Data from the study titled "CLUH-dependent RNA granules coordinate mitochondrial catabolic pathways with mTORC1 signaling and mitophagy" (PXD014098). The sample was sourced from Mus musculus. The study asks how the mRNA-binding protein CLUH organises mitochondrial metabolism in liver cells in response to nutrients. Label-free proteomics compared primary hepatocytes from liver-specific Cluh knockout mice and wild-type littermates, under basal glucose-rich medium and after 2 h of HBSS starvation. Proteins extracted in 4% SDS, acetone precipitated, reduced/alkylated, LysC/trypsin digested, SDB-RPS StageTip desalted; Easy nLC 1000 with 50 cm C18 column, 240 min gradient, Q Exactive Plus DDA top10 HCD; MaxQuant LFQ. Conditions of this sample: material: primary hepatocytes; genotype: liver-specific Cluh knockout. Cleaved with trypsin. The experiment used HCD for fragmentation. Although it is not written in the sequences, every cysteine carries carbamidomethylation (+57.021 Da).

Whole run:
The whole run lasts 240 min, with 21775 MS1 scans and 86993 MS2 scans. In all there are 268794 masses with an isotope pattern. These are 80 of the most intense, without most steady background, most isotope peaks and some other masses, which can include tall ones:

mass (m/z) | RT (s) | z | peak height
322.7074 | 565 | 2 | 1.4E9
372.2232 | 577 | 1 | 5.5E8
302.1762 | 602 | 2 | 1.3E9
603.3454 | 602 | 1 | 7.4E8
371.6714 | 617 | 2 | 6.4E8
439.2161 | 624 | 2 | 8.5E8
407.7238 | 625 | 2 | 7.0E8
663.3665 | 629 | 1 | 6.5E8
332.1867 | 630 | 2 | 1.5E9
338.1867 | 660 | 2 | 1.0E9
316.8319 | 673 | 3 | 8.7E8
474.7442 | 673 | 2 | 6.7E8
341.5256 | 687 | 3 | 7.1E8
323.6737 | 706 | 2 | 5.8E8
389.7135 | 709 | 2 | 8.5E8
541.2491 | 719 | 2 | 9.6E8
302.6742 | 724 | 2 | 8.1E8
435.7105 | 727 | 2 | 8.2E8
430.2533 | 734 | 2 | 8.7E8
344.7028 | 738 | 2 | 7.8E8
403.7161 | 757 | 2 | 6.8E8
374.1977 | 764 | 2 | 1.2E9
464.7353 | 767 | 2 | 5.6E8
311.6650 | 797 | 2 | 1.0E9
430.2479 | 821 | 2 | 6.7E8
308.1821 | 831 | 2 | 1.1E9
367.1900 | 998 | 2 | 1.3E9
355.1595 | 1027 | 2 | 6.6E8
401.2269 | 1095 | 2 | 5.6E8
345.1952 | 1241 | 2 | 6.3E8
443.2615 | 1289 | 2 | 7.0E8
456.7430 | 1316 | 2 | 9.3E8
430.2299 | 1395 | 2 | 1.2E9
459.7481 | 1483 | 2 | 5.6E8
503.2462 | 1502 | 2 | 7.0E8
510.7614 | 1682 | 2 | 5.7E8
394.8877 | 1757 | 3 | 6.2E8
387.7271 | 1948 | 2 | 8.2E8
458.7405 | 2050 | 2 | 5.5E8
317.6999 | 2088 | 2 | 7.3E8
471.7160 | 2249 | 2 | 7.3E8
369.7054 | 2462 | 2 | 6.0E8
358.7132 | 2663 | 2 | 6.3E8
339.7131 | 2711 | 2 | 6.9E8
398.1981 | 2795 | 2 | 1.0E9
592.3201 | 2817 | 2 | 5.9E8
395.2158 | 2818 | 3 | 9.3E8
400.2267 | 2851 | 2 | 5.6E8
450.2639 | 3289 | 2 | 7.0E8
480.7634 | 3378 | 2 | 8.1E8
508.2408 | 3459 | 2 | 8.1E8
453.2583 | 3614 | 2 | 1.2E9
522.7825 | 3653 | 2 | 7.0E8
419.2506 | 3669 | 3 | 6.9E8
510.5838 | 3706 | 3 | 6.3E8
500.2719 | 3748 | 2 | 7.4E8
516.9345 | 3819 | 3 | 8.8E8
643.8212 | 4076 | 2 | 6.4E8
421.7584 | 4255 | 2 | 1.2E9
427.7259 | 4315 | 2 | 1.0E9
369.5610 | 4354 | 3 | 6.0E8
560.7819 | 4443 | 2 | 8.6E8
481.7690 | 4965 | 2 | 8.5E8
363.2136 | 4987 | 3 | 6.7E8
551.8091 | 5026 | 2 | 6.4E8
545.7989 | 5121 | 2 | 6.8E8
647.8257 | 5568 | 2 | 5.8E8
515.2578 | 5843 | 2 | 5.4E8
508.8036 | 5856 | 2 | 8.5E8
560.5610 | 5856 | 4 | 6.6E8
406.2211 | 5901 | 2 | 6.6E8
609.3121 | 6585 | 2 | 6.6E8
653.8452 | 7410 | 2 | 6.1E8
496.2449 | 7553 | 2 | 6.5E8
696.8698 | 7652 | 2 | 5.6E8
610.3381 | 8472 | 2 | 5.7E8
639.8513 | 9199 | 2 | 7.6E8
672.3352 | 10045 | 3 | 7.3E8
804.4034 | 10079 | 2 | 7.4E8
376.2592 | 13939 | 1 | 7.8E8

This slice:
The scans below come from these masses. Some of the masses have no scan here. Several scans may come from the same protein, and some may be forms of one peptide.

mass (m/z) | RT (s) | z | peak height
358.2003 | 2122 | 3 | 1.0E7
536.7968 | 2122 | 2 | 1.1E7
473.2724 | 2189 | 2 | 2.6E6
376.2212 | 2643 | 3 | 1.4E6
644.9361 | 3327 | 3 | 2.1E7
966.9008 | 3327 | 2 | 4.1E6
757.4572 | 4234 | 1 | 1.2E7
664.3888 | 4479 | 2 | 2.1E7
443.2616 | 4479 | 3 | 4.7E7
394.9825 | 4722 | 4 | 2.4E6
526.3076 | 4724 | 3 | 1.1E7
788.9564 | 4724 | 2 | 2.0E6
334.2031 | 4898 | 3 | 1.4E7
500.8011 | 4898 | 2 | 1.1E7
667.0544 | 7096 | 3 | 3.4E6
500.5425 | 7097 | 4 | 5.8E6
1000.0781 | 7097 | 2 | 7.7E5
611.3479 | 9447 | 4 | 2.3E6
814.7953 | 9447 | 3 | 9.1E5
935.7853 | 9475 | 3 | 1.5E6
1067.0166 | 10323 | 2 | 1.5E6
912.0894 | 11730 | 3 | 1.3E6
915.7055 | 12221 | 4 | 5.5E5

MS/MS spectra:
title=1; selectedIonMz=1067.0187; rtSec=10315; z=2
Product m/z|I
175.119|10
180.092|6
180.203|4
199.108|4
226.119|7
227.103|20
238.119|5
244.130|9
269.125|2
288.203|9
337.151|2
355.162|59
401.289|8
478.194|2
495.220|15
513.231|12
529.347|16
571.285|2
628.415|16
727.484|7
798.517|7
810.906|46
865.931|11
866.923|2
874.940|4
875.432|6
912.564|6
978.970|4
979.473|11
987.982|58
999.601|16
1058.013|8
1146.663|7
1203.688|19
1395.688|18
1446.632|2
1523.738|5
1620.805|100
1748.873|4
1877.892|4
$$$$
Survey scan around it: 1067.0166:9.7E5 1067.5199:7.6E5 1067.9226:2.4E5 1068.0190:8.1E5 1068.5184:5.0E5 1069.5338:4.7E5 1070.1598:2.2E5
First choice: no peptide assigned

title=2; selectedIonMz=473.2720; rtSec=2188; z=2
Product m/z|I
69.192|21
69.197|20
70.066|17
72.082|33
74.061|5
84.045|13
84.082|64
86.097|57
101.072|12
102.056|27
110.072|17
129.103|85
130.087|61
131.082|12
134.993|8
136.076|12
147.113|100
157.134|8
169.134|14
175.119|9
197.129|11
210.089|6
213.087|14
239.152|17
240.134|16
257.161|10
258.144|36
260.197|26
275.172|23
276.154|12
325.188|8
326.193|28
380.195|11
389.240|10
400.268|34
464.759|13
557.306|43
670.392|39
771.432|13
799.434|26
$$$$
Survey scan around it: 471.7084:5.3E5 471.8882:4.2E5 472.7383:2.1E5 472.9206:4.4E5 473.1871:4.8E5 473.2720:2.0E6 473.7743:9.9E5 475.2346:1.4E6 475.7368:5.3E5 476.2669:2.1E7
First choice: SARLELEK
P(correct): 0.90
Protein: Coiled-coil domain-containing protein 127 (Ccdc127, Q3TC33)
Peak assignments: 147.113 is y1, 129.103 is y1-18, 84.082 is Imm-K-17, 130.087 is y1-17, 86.097 is Imm-L/I, 557.306 is b5, 670.392 is b6, 258.144 is y2-18, 102.056 is Imm-E, 799.434 is b7, 84.045 is Imm-E-18, 464.759 is parent-17^2+, 276.154 is y2, 131.082 is a2, 389.240 is y3

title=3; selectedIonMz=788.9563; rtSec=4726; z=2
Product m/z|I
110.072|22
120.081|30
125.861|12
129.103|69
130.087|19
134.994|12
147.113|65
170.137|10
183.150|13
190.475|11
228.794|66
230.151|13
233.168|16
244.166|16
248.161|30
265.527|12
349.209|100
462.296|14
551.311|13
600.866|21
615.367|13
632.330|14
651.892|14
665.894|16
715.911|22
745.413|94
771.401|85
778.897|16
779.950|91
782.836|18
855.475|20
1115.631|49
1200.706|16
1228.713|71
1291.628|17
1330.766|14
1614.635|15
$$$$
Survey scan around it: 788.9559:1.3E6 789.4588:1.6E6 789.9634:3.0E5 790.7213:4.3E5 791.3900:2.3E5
First choice: AGVVKREDLFITTK
P(correct): 0.90
Protein: Aldo-keto reductase family 1 member C13 (Akr1c13, Q8VC28)
Peak assignments: 349.209 is y3, 779.950 is parent-18^2+, 1228.713 is b11, 129.103 is y1-18, 147.113 is y1, 1115.631 is b10, 248.161 is y2, 120.081 is Imm-F, 715.911 is b13^2+, 855.475 is b8, 130.087 is y1-17, 462.296 is y4, 230.151 is y2-18

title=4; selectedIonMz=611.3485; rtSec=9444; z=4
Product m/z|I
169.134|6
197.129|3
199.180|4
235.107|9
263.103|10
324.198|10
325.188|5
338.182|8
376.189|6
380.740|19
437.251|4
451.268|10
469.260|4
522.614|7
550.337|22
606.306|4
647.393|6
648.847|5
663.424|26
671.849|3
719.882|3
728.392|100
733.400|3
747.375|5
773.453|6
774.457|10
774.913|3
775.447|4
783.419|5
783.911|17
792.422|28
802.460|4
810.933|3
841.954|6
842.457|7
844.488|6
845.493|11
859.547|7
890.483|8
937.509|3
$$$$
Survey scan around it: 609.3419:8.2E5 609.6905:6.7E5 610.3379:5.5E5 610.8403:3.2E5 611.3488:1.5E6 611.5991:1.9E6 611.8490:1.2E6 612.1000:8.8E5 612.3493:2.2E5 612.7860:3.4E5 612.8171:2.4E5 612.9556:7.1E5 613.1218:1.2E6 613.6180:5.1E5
First choice: ISHLVLPVQPVRNIEERGCLL
P(correct): 0.90
Protein: Torsin-1A-interacting protein 2 (Tor1aip2, Q8BYU6)
Peak assignments: 728.392 is y12^2+, 792.422 is y13^2+, 663.424 is b6, 550.337 is b5, 380.740 is b7^2+, 783.911 is y13-17^2+, 451.268 is b4, 338.182 is b3, 890.483 is y15^2+, 859.547 is b8, 842.457 is y14^2+ M+1, 169.134 is int. PV-28, 841.954 is y14^2+, 783.419 is y13-18^2+, 747.375 is y6, 325.188 is int. PVQ, 437.251 is int. SHLV, 197.129 is int. PV, 733.400 is b19^3+, 719.882 is y12-17^2+

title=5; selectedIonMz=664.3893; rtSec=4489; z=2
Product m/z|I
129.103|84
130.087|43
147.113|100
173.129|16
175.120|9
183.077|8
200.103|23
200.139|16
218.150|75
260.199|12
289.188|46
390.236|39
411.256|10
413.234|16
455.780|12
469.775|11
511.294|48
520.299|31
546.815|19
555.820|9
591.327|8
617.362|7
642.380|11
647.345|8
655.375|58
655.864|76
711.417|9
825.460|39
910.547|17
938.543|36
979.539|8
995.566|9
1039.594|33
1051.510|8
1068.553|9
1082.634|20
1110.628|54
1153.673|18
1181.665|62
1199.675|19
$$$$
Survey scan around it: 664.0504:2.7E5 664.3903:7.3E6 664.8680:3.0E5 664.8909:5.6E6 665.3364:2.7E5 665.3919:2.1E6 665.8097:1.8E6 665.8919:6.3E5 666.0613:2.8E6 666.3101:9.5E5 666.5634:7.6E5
First choice: AQLRELNITAAK
P(correct): 0.99
Protein: Small ribosomal subunit protein eS7 (Rps7, P62082)
Peak assignments: 147.113 is y1, 129.103 is y1-18, 218.150 is y2, 1181.665 is b11, 1110.628 is b10, 511.294 is b9-18^2+, 289.188 is y3, 130.087 is y1-17, 390.236 is y4, 825.460 is b7, 938.543 is b8, 1039.594 is b9, 520.299 is b9^2+, 200.103 is b2, 1082.634 is a10, 546.815 is b10-18^2+, 1153.673 is a11, 910.547 is a8, 413.234 is b7^2+, 200.139 is y2-18, 469.775 is b8^2+, 711.417 is b6, 555.820 is b10^2+, 183.077 is b2-17, 617.362 is y6

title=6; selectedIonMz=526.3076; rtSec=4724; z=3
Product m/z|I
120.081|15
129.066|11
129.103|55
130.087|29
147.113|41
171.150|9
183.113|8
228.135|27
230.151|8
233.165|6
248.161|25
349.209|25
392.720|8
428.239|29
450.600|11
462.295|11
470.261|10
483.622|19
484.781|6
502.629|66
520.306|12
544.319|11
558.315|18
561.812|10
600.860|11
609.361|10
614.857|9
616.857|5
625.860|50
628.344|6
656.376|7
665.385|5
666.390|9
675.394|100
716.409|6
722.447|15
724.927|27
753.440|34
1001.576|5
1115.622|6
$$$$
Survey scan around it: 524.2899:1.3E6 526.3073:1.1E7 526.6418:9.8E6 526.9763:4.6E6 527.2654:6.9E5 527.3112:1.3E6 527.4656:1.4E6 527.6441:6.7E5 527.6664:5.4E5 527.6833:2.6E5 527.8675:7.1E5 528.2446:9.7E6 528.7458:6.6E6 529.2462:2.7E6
The same neutral mass as scan 3, in a different charge state and at about the same time. Shared peaks include scan 3's b10, y1, y2, y3 and y4.
First choice: AGVVKREDLFITTK
P(correct): 0.99
Protein: Aldo-keto reductase family 1 member C13 (Akr1c13, Q8VC28)
Peak assignments: 675.394 is y11^2+, 502.629 is y13^3+, 129.103 is y1-18, 625.860 is y10^2+, 147.113 is y1, 753.440 is y13^2+, 130.087 is y1-17, 428.239 is b8^2+, 724.927 is y12^2+, 228.135 is b3, 248.161 is y2, 349.209 is y3, 483.622 is y12^3+, 558.315 is b10^2+, 120.081 is Imm-F, 722.447 is y6, 520.306 is parent-18^3+, 462.295 is y4, 129.066 is b2, 450.600 is y11^3+, 609.361 is y5, 561.812 is y9^2+, 614.857 is b11^2+, 666.390 is y11-18^2+, 230.151 is y2-18, 656.376 is b12-18^2+, 1115.622 is b10, 716.409 is y12-17^2+, 484.781 is b9^2+, 665.385 is b12^2+, 616.857 is y10-18^2+

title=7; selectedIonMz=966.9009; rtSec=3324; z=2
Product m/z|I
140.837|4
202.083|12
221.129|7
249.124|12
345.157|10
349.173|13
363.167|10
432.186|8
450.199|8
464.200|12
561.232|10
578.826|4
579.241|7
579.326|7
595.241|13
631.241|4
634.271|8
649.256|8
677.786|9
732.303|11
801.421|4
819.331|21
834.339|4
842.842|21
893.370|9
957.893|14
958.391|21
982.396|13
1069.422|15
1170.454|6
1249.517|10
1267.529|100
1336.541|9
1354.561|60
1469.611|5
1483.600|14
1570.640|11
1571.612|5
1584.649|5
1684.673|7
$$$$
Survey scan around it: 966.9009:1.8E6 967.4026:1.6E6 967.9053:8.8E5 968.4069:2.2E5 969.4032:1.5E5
First choice: FTNSESPTSYSHMDSDK
P(correct): 0.99
Protein: Torsin-1A-interacting protein 2 (Tor1aip2, Q8BYU6)
Peak assignments: 1267.529 is y11, 1354.561 is y12, 958.391 is parent-17^2+, 819.331 is y7, 842.842 is y15^2+, 1069.422 is y9, 957.893 is parent-18^2+, 1483.600 is y13, 349.173 is y3, 595.241 is y5, 982.396 is y8, 202.083 is int. NS, 249.124 is b2, 464.200 is y4, 1570.640 is y14, 732.303 is y6, 561.232 is b5-18, 345.157 is b3-18, 1249.517 is y11-18, 363.167 is b3, 893.370 is y16^2+, 1336.541 is y12-18, 677.786 is y12^2+, 432.186 is b4-18, 450.199 is b4, 649.256 is b6-17, 634.271 is y11^2+, 221.129 is a2, 1684.673 is y15, 579.241 is b5, 1584.649 is b14, 1469.611 is b13, 834.339 is y15-17^2+

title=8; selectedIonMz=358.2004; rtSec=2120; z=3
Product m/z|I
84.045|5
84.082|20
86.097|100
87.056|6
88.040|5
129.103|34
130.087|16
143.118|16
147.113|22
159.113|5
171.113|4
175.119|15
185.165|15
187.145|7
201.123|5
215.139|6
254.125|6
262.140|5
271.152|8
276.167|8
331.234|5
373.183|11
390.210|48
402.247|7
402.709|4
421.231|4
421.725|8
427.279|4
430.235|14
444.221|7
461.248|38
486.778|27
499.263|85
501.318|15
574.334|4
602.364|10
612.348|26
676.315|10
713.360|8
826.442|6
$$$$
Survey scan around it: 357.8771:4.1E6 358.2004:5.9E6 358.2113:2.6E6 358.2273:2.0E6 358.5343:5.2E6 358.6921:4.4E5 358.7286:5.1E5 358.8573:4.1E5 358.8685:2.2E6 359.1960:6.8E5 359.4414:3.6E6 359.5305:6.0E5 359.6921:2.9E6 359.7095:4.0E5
First choice: NRIDIANTR
P(correct): 0.99
Protein: Synaptosomal-associated protein 23 (Snap23, O09044)
Peak assignments: 86.097 is Imm-L/I, 499.263 is b4, 390.210 is y3, 461.248 is y4, 612.348 is b5, 175.119 is y1, 373.183 is y3-17, 276.167 is y2, 271.152 is b2, 444.221 is y4-17, 254.125 is b2-17, 87.056 is a1, 88.040 is Imm-D, 574.334 is y5

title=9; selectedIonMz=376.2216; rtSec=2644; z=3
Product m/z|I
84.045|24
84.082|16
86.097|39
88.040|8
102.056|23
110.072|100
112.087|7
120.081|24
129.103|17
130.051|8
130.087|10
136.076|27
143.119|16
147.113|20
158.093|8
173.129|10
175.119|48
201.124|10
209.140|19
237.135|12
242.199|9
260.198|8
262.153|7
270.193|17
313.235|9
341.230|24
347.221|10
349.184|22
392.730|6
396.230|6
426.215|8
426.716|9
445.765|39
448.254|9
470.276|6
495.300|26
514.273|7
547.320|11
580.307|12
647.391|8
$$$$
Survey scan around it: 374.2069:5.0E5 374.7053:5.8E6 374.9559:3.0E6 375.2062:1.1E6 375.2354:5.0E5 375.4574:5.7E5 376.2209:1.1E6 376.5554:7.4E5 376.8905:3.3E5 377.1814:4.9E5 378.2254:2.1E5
First choice: HVVFIAQ(+0.98)RR
P(correct): 0.95
Protein: Small ribosomal subunit protein eS7 (Rps7, P62082)
Peak assignments: 110.072 is Imm-H, 175.119 is y1, 445.765 is y7^2+, 86.097 is Imm-L/I, 495.300 is y8^2+, 120.081 is Imm-F, 209.140 is a2, 237.135 is b2, 158.093 is y1-17, 514.273 is y4-17, 112.087 is Imm-R-17, 470.276 is int. IAQ(+0.98)R, 396.230 is y6^2+

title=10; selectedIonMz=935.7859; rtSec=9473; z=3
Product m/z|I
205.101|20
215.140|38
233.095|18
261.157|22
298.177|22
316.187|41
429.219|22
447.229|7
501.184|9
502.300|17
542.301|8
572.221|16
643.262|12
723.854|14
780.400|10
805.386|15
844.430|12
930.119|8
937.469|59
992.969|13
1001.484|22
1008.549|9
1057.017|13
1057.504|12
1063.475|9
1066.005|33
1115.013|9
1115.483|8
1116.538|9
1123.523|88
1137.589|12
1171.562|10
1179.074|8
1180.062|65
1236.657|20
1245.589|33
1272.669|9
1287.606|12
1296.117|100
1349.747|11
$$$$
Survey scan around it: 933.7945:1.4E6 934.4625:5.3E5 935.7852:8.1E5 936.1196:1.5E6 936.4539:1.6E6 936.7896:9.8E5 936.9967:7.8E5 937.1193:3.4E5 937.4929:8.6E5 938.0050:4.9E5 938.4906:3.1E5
First choice: TITMLDEQGEQLNRIEEGMDQINK
P(correct): 0.99
Protein: Synaptosomal-associated protein 23 (Snap23, O09044)
Peak assignments: 1296.117 is y22^2+, 1123.523 is y19^2+, 1180.062 is y20^2+, 937.469 is y16^2+, 316.187 is b3, 215.140 is b2, 1066.005 is y18^2+, 1245.589 is y21^2+, 1001.484 is y17^2+, 429.219 is b4-18, 298.177 is b3-18, 261.157 is y2, 205.101 is int. TM-28, 233.095 is int. TM, 502.300 is y4, 805.386 is y7, 723.854 is y12^2+, 1057.017 is y18-18^2+, 992.969 is y17-17^2+, 844.430 is y14^2+, 1287.606 is y22-17^2+, 1057.504 is y18-17^2+, 780.400 is y13^2+, 1171.562 is y20-17^2+, 1115.013 is y19-17^2+, 1063.475 is y9, 542.301 is b5-18, 930.119 is parent-17^3+, 447.229 is b4

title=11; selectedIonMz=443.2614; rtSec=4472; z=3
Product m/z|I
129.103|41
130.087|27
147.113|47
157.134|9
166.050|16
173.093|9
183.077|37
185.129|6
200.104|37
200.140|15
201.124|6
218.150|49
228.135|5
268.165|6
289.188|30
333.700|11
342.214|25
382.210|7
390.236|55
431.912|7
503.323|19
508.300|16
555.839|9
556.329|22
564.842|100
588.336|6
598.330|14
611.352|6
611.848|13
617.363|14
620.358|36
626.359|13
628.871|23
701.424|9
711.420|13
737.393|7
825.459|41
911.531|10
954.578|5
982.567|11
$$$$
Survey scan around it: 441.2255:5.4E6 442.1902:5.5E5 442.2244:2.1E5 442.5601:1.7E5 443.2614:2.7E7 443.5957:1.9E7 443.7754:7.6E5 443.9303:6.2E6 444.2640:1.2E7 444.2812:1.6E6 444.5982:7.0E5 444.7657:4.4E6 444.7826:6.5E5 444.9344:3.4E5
The same neutral mass as scan 5, at another charge and at about the same time. Shared peaks include that scan's b2, b6, b7, y1, y2, y3, y4 and y6.
First choice: AQLRELNITAAK
P(correct): 0.99
Protein: Small ribosomal subunit protein eS7 (Rps7, P62082)
Peak assignments: 564.842 is y10^2+, 390.236 is y4, 218.150 is y2, 147.113 is y1, 129.103 is y1-18, 825.459 is b7, 183.077 is b2-17, 200.104 is b2, 620.358 is y11-17^2+, 289.188 is y3, 130.087 is y1-17, 628.871 is y11^2+, 556.329 is y10-17^2+, 503.323 is y5, 508.300 is y9^2+, 200.140 is y2-18, 598.330 is b5, 617.363 is y6, 711.420 is b6, 555.839 is y10-18^2+, 173.093 is int. TA, 201.124 is y2-17, 228.135 is int. LN

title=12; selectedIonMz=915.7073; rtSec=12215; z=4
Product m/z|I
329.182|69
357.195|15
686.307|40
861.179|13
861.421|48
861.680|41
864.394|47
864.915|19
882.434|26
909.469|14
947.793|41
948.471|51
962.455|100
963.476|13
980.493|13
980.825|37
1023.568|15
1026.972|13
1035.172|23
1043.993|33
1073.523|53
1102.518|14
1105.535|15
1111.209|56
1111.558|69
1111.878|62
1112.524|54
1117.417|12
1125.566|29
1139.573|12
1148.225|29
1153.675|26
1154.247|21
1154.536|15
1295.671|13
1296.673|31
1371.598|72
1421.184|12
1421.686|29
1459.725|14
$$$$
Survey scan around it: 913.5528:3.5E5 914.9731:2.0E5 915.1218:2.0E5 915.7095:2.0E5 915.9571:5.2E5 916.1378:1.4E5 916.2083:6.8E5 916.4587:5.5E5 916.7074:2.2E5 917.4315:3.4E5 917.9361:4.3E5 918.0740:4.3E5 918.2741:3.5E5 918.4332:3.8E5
First choice: SLQLDYVDLYLIHYPVPMKPGDNESPLDENGK
P(correct): 0.90
Protein: a variant or close relative of Aldo-keto reductase family 1 member C13 (Akr1c13, Q8VC28)
Peak assignments: 962.455 is y18^2+, 1371.598 is y13, 329.182 is b3, 1111.209 is y29^3+, 1112.524 is y20^2+, 1073.523 is y28^3+, 864.394 is y16^2+, 947.793 is y25^3+, 686.307 is y13^2+, 980.825 is y26^3+, 1043.993 is y19^2+, 1421.686 is y25^2+ M+1, 1035.172 is y27^3+, 357.195 is int. PMK, 909.469 is y24^3+, 1102.518 is y10, 963.476 is b25^3+, 1421.184 is y25^2+

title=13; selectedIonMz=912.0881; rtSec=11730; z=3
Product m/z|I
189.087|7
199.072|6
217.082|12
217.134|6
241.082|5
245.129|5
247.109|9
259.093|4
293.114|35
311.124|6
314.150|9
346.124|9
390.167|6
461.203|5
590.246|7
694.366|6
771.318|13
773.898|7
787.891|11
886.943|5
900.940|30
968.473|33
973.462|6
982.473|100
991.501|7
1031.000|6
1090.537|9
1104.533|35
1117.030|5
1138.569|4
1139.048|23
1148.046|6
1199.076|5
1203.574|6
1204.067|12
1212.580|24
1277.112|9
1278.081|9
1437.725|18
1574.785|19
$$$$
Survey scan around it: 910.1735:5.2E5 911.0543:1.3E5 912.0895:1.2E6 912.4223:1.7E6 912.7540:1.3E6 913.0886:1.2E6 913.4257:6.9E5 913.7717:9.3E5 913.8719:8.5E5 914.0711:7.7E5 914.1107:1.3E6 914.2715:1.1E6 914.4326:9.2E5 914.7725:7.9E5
First choice: NFRYLPAEFLADHPEYPFSEEY
P(correct): 0.99
Protein: a variant or close relative of Aldo-keto reductase family 1 member C13 (Akr1c13, Q8VC28)
Peak assignments: 982.473 is b16^2+, 293.114 is y2-18, 1104.533 is b18^2+, 900.940 is b15^2+, 1212.580 is b20^2+, 1139.048 is b19-18^2+, 1574.785 is b13, 1437.725 is b12, 771.318 is y6, 217.082 is int. SE, 1204.067 is b20-17^2+, 787.891 is b13^2+, 346.124 is int. SEE, 590.246 is int. PFSEE, 991.501 is b8, 189.087 is int. SE-28, 694.366 is b5, 1148.046 is b19^2+, 1031.000 is b17^2+, 390.167 is int. PEY, 217.134 is int. PF-28, 311.124 is y2, 199.072 is int. SE-18, 973.462 is b16-18^2+, 1203.574 is b20-18^2+, 461.203 is int. PFSE, 245.129 is int. PF, 241.082 is int. EE-18, 259.093 is int. EE, 1138.569 is b9

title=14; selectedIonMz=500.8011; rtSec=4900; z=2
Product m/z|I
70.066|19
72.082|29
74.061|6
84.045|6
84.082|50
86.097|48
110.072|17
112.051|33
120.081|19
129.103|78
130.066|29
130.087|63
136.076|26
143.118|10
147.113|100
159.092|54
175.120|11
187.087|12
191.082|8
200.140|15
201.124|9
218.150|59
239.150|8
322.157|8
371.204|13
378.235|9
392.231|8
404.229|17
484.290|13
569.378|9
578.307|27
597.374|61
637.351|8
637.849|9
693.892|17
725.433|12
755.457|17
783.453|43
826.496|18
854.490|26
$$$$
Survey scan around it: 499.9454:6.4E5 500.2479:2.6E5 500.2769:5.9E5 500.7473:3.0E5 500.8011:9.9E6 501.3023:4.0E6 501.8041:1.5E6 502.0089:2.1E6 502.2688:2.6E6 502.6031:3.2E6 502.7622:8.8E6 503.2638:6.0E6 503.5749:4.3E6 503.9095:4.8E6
First choice: VRDLLWAK
P(correct): 0.99
Protein: Torsin-1A-interacting protein 2 (Tor1aip2, Q8BYU6)
Peak assignments: 147.113 is y1, 129.103 is y1-18, 130.087 is y1-17, 597.374 is b5, 218.150 is y2, 159.092 is Imm-W, 84.082 is Imm-K-17, 86.097 is Imm-L/I, 783.453 is b6, 72.082 is Imm-V, 854.490 is b7, 826.496 is a7, 755.457 is a6, 404.229 is y3, 200.140 is y2-18, 371.204 is b3, 484.290 is b4, 201.124 is y2-17, 569.378 is a5, 392.231 is b6^2+, 239.150 is b2-17

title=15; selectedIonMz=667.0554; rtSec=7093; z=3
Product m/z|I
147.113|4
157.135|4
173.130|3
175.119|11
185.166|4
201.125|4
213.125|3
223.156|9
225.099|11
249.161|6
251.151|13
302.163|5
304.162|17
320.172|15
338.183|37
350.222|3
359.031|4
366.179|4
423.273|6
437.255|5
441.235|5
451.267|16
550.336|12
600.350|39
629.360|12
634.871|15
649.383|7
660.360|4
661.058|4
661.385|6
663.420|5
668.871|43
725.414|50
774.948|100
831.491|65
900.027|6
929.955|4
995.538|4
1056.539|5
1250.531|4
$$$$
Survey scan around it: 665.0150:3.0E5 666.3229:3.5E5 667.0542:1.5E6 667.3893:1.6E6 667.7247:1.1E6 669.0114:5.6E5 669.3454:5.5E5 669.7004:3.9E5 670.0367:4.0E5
Against scan 4, this peptide measures about 443.22 Da lighter. Shared peaks include that scan's b3, b4, b5 and b6. Moved by the same mass, divided by the ion's charge: that scan's y6 to 304.162 (y2 here), y15^2+ to 668.871 (y11^2+ here).
First choice: ISHLVLPVQPVRNIEER
P(correct): 0.90
Protein: Torsin-1A-interacting protein 2 (Tor1aip2, Q8BYU6)
Peak assignments: 774.948 is y13^2+, 831.491 is y14^2+, 725.414 is y12^2+, 668.871 is y11^2+, 600.350 is y15^3+, 338.183 is b3, 304.162 is y2, 451.267 is b4, 320.172 is b3-18, 251.151 is int. HL, 629.360 is y16^3+, 550.336 is b5, 175.119 is y1, 225.099 is int. SH, 223.156 is int. HL-28, 661.385 is parent-17^3+, 423.273 is a4, 900.027 is y15^2+, 437.255 is int. SHLV, 663.420 is b6, 201.125 is b2, 995.538 is y8-17, 660.360 is y11-17^2+, 173.130 is a2, 350.222 is int. HLV

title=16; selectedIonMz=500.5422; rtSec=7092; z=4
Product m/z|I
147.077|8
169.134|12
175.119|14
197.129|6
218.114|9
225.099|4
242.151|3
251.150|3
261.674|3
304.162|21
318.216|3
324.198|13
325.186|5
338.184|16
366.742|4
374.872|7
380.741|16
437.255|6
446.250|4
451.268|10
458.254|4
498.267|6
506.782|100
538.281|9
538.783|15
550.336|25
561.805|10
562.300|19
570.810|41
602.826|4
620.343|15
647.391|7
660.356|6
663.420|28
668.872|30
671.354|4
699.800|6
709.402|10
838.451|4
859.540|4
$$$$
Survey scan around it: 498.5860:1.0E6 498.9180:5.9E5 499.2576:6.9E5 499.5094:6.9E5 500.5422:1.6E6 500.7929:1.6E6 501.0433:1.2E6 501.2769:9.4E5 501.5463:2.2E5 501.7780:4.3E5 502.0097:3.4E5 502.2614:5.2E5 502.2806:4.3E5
Same neutral mass as scan 15, in a different charge state and at about the same time. Recurring here: that scan's b3, b4, b5, b6, y1, y2 and y11^2+.
First choice: ISHLVLPVQPVRNIEER
P(correct): 0.99
Protein: Torsin-1A-interacting protein 2 (Tor1aip2, Q8BYU6)
Peak assignments: 506.782 is y8^2+, 570.810 is y9^2+, 668.872 is y11^2+, 663.420 is b6, 550.336 is b5, 304.162 is y2, 562.300 is y9-17^2+, 380.741 is b7^2+, 338.184 is b3, 620.343 is y10^2+, 175.119 is y1, 169.134 is int. PV-28, 451.268 is b4, 561.805 is y9-18^2+, 709.402 is int. PVRNIE, 197.129 is int. PV, 660.356 is y11-17^2+, 498.267 is y8-17^2+, 325.186 is int. PVQ, 446.250 is y11^3+, 458.254 is y7^2+, 859.540 is b8, 225.099 is int. SH, 251.150 is int. HL

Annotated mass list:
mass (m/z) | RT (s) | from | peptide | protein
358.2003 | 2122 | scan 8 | NRIDIANTR | Snap23
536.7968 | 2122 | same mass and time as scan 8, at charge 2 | NRIDIANTR | Snap23
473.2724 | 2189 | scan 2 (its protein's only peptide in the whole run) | SARLELEK | Ccdc127 (rests on one peptide)
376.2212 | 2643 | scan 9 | HVVFIAQ(+0.98)RR | Rps7
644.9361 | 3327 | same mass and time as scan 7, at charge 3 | FTNSESPTSYSHMDSDK | Tor1aip2
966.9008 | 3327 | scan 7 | FTNSESPTSYSHMDSDK | Tor1aip2
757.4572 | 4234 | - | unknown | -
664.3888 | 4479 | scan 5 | AQLRELNITAAK | Rps7
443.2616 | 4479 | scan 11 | AQLRELNITAAK | Rps7
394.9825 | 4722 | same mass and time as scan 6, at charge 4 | AGVVKREDLFITTK | Akr1c13
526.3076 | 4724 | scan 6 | AGVVKREDLFITTK | Akr1c13
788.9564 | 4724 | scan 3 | AGVVKREDLFITTK | Akr1c13
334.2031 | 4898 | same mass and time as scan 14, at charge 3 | VRDLLWAK | Tor1aip2
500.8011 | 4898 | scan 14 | VRDLLWAK | Tor1aip2
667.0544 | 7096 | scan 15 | ISHLVLPVQPVRNIEER | Tor1aip2
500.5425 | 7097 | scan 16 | ISHLVLPVQPVRNIEER | Tor1aip2
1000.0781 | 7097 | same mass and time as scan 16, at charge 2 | ISHLVLPVQPVRNIEER | Tor1aip2
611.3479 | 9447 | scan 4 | ISHLVLPVQPVRNIEERGCLL | Tor1aip2
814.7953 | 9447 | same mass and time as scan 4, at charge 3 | ISHLVLPVQPVRNIEERGCLL | Tor1aip2
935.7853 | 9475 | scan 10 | TITMLDEQGEQLNRIEEGMDQINK | Snap23
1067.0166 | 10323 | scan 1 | unknown | -
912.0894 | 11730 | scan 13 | NFRYLPAEFLADHPEYPFSEEY | a variant or close relative of Akr1c13
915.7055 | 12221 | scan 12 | SLQLDYVDLYLIHYPVPMKPGDNESPLDENGK | a variant or close relative of Akr1c13

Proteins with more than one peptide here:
- Scans 3, 6, 12 and 13: 3 peptides of Aldo-keto reductase family 1 member C13 (Akr1c13, Q8VC28) or of its close relatives.
- Scans 4, 7, 14, 15 and 16: 4 peptides of Torsin-1A-interacting protein 2 (Tor1aip2, Q8BYU6). These scans cover residues 450-474 and 482-502 of its 502 residues.
- Scans 5, 9 and 11: 2 peptides of Small ribosomal subunit protein eS7 (Rps7, P62082). These scans cover residues 38-49 and 91-99 of its 194 residues.
- Scans 8 and 10: 2 peptides of Synaptosomal-associated protein 23 (Snap23, O09044). These scans cover residues 41-64 and 195-203 of its 210 residues.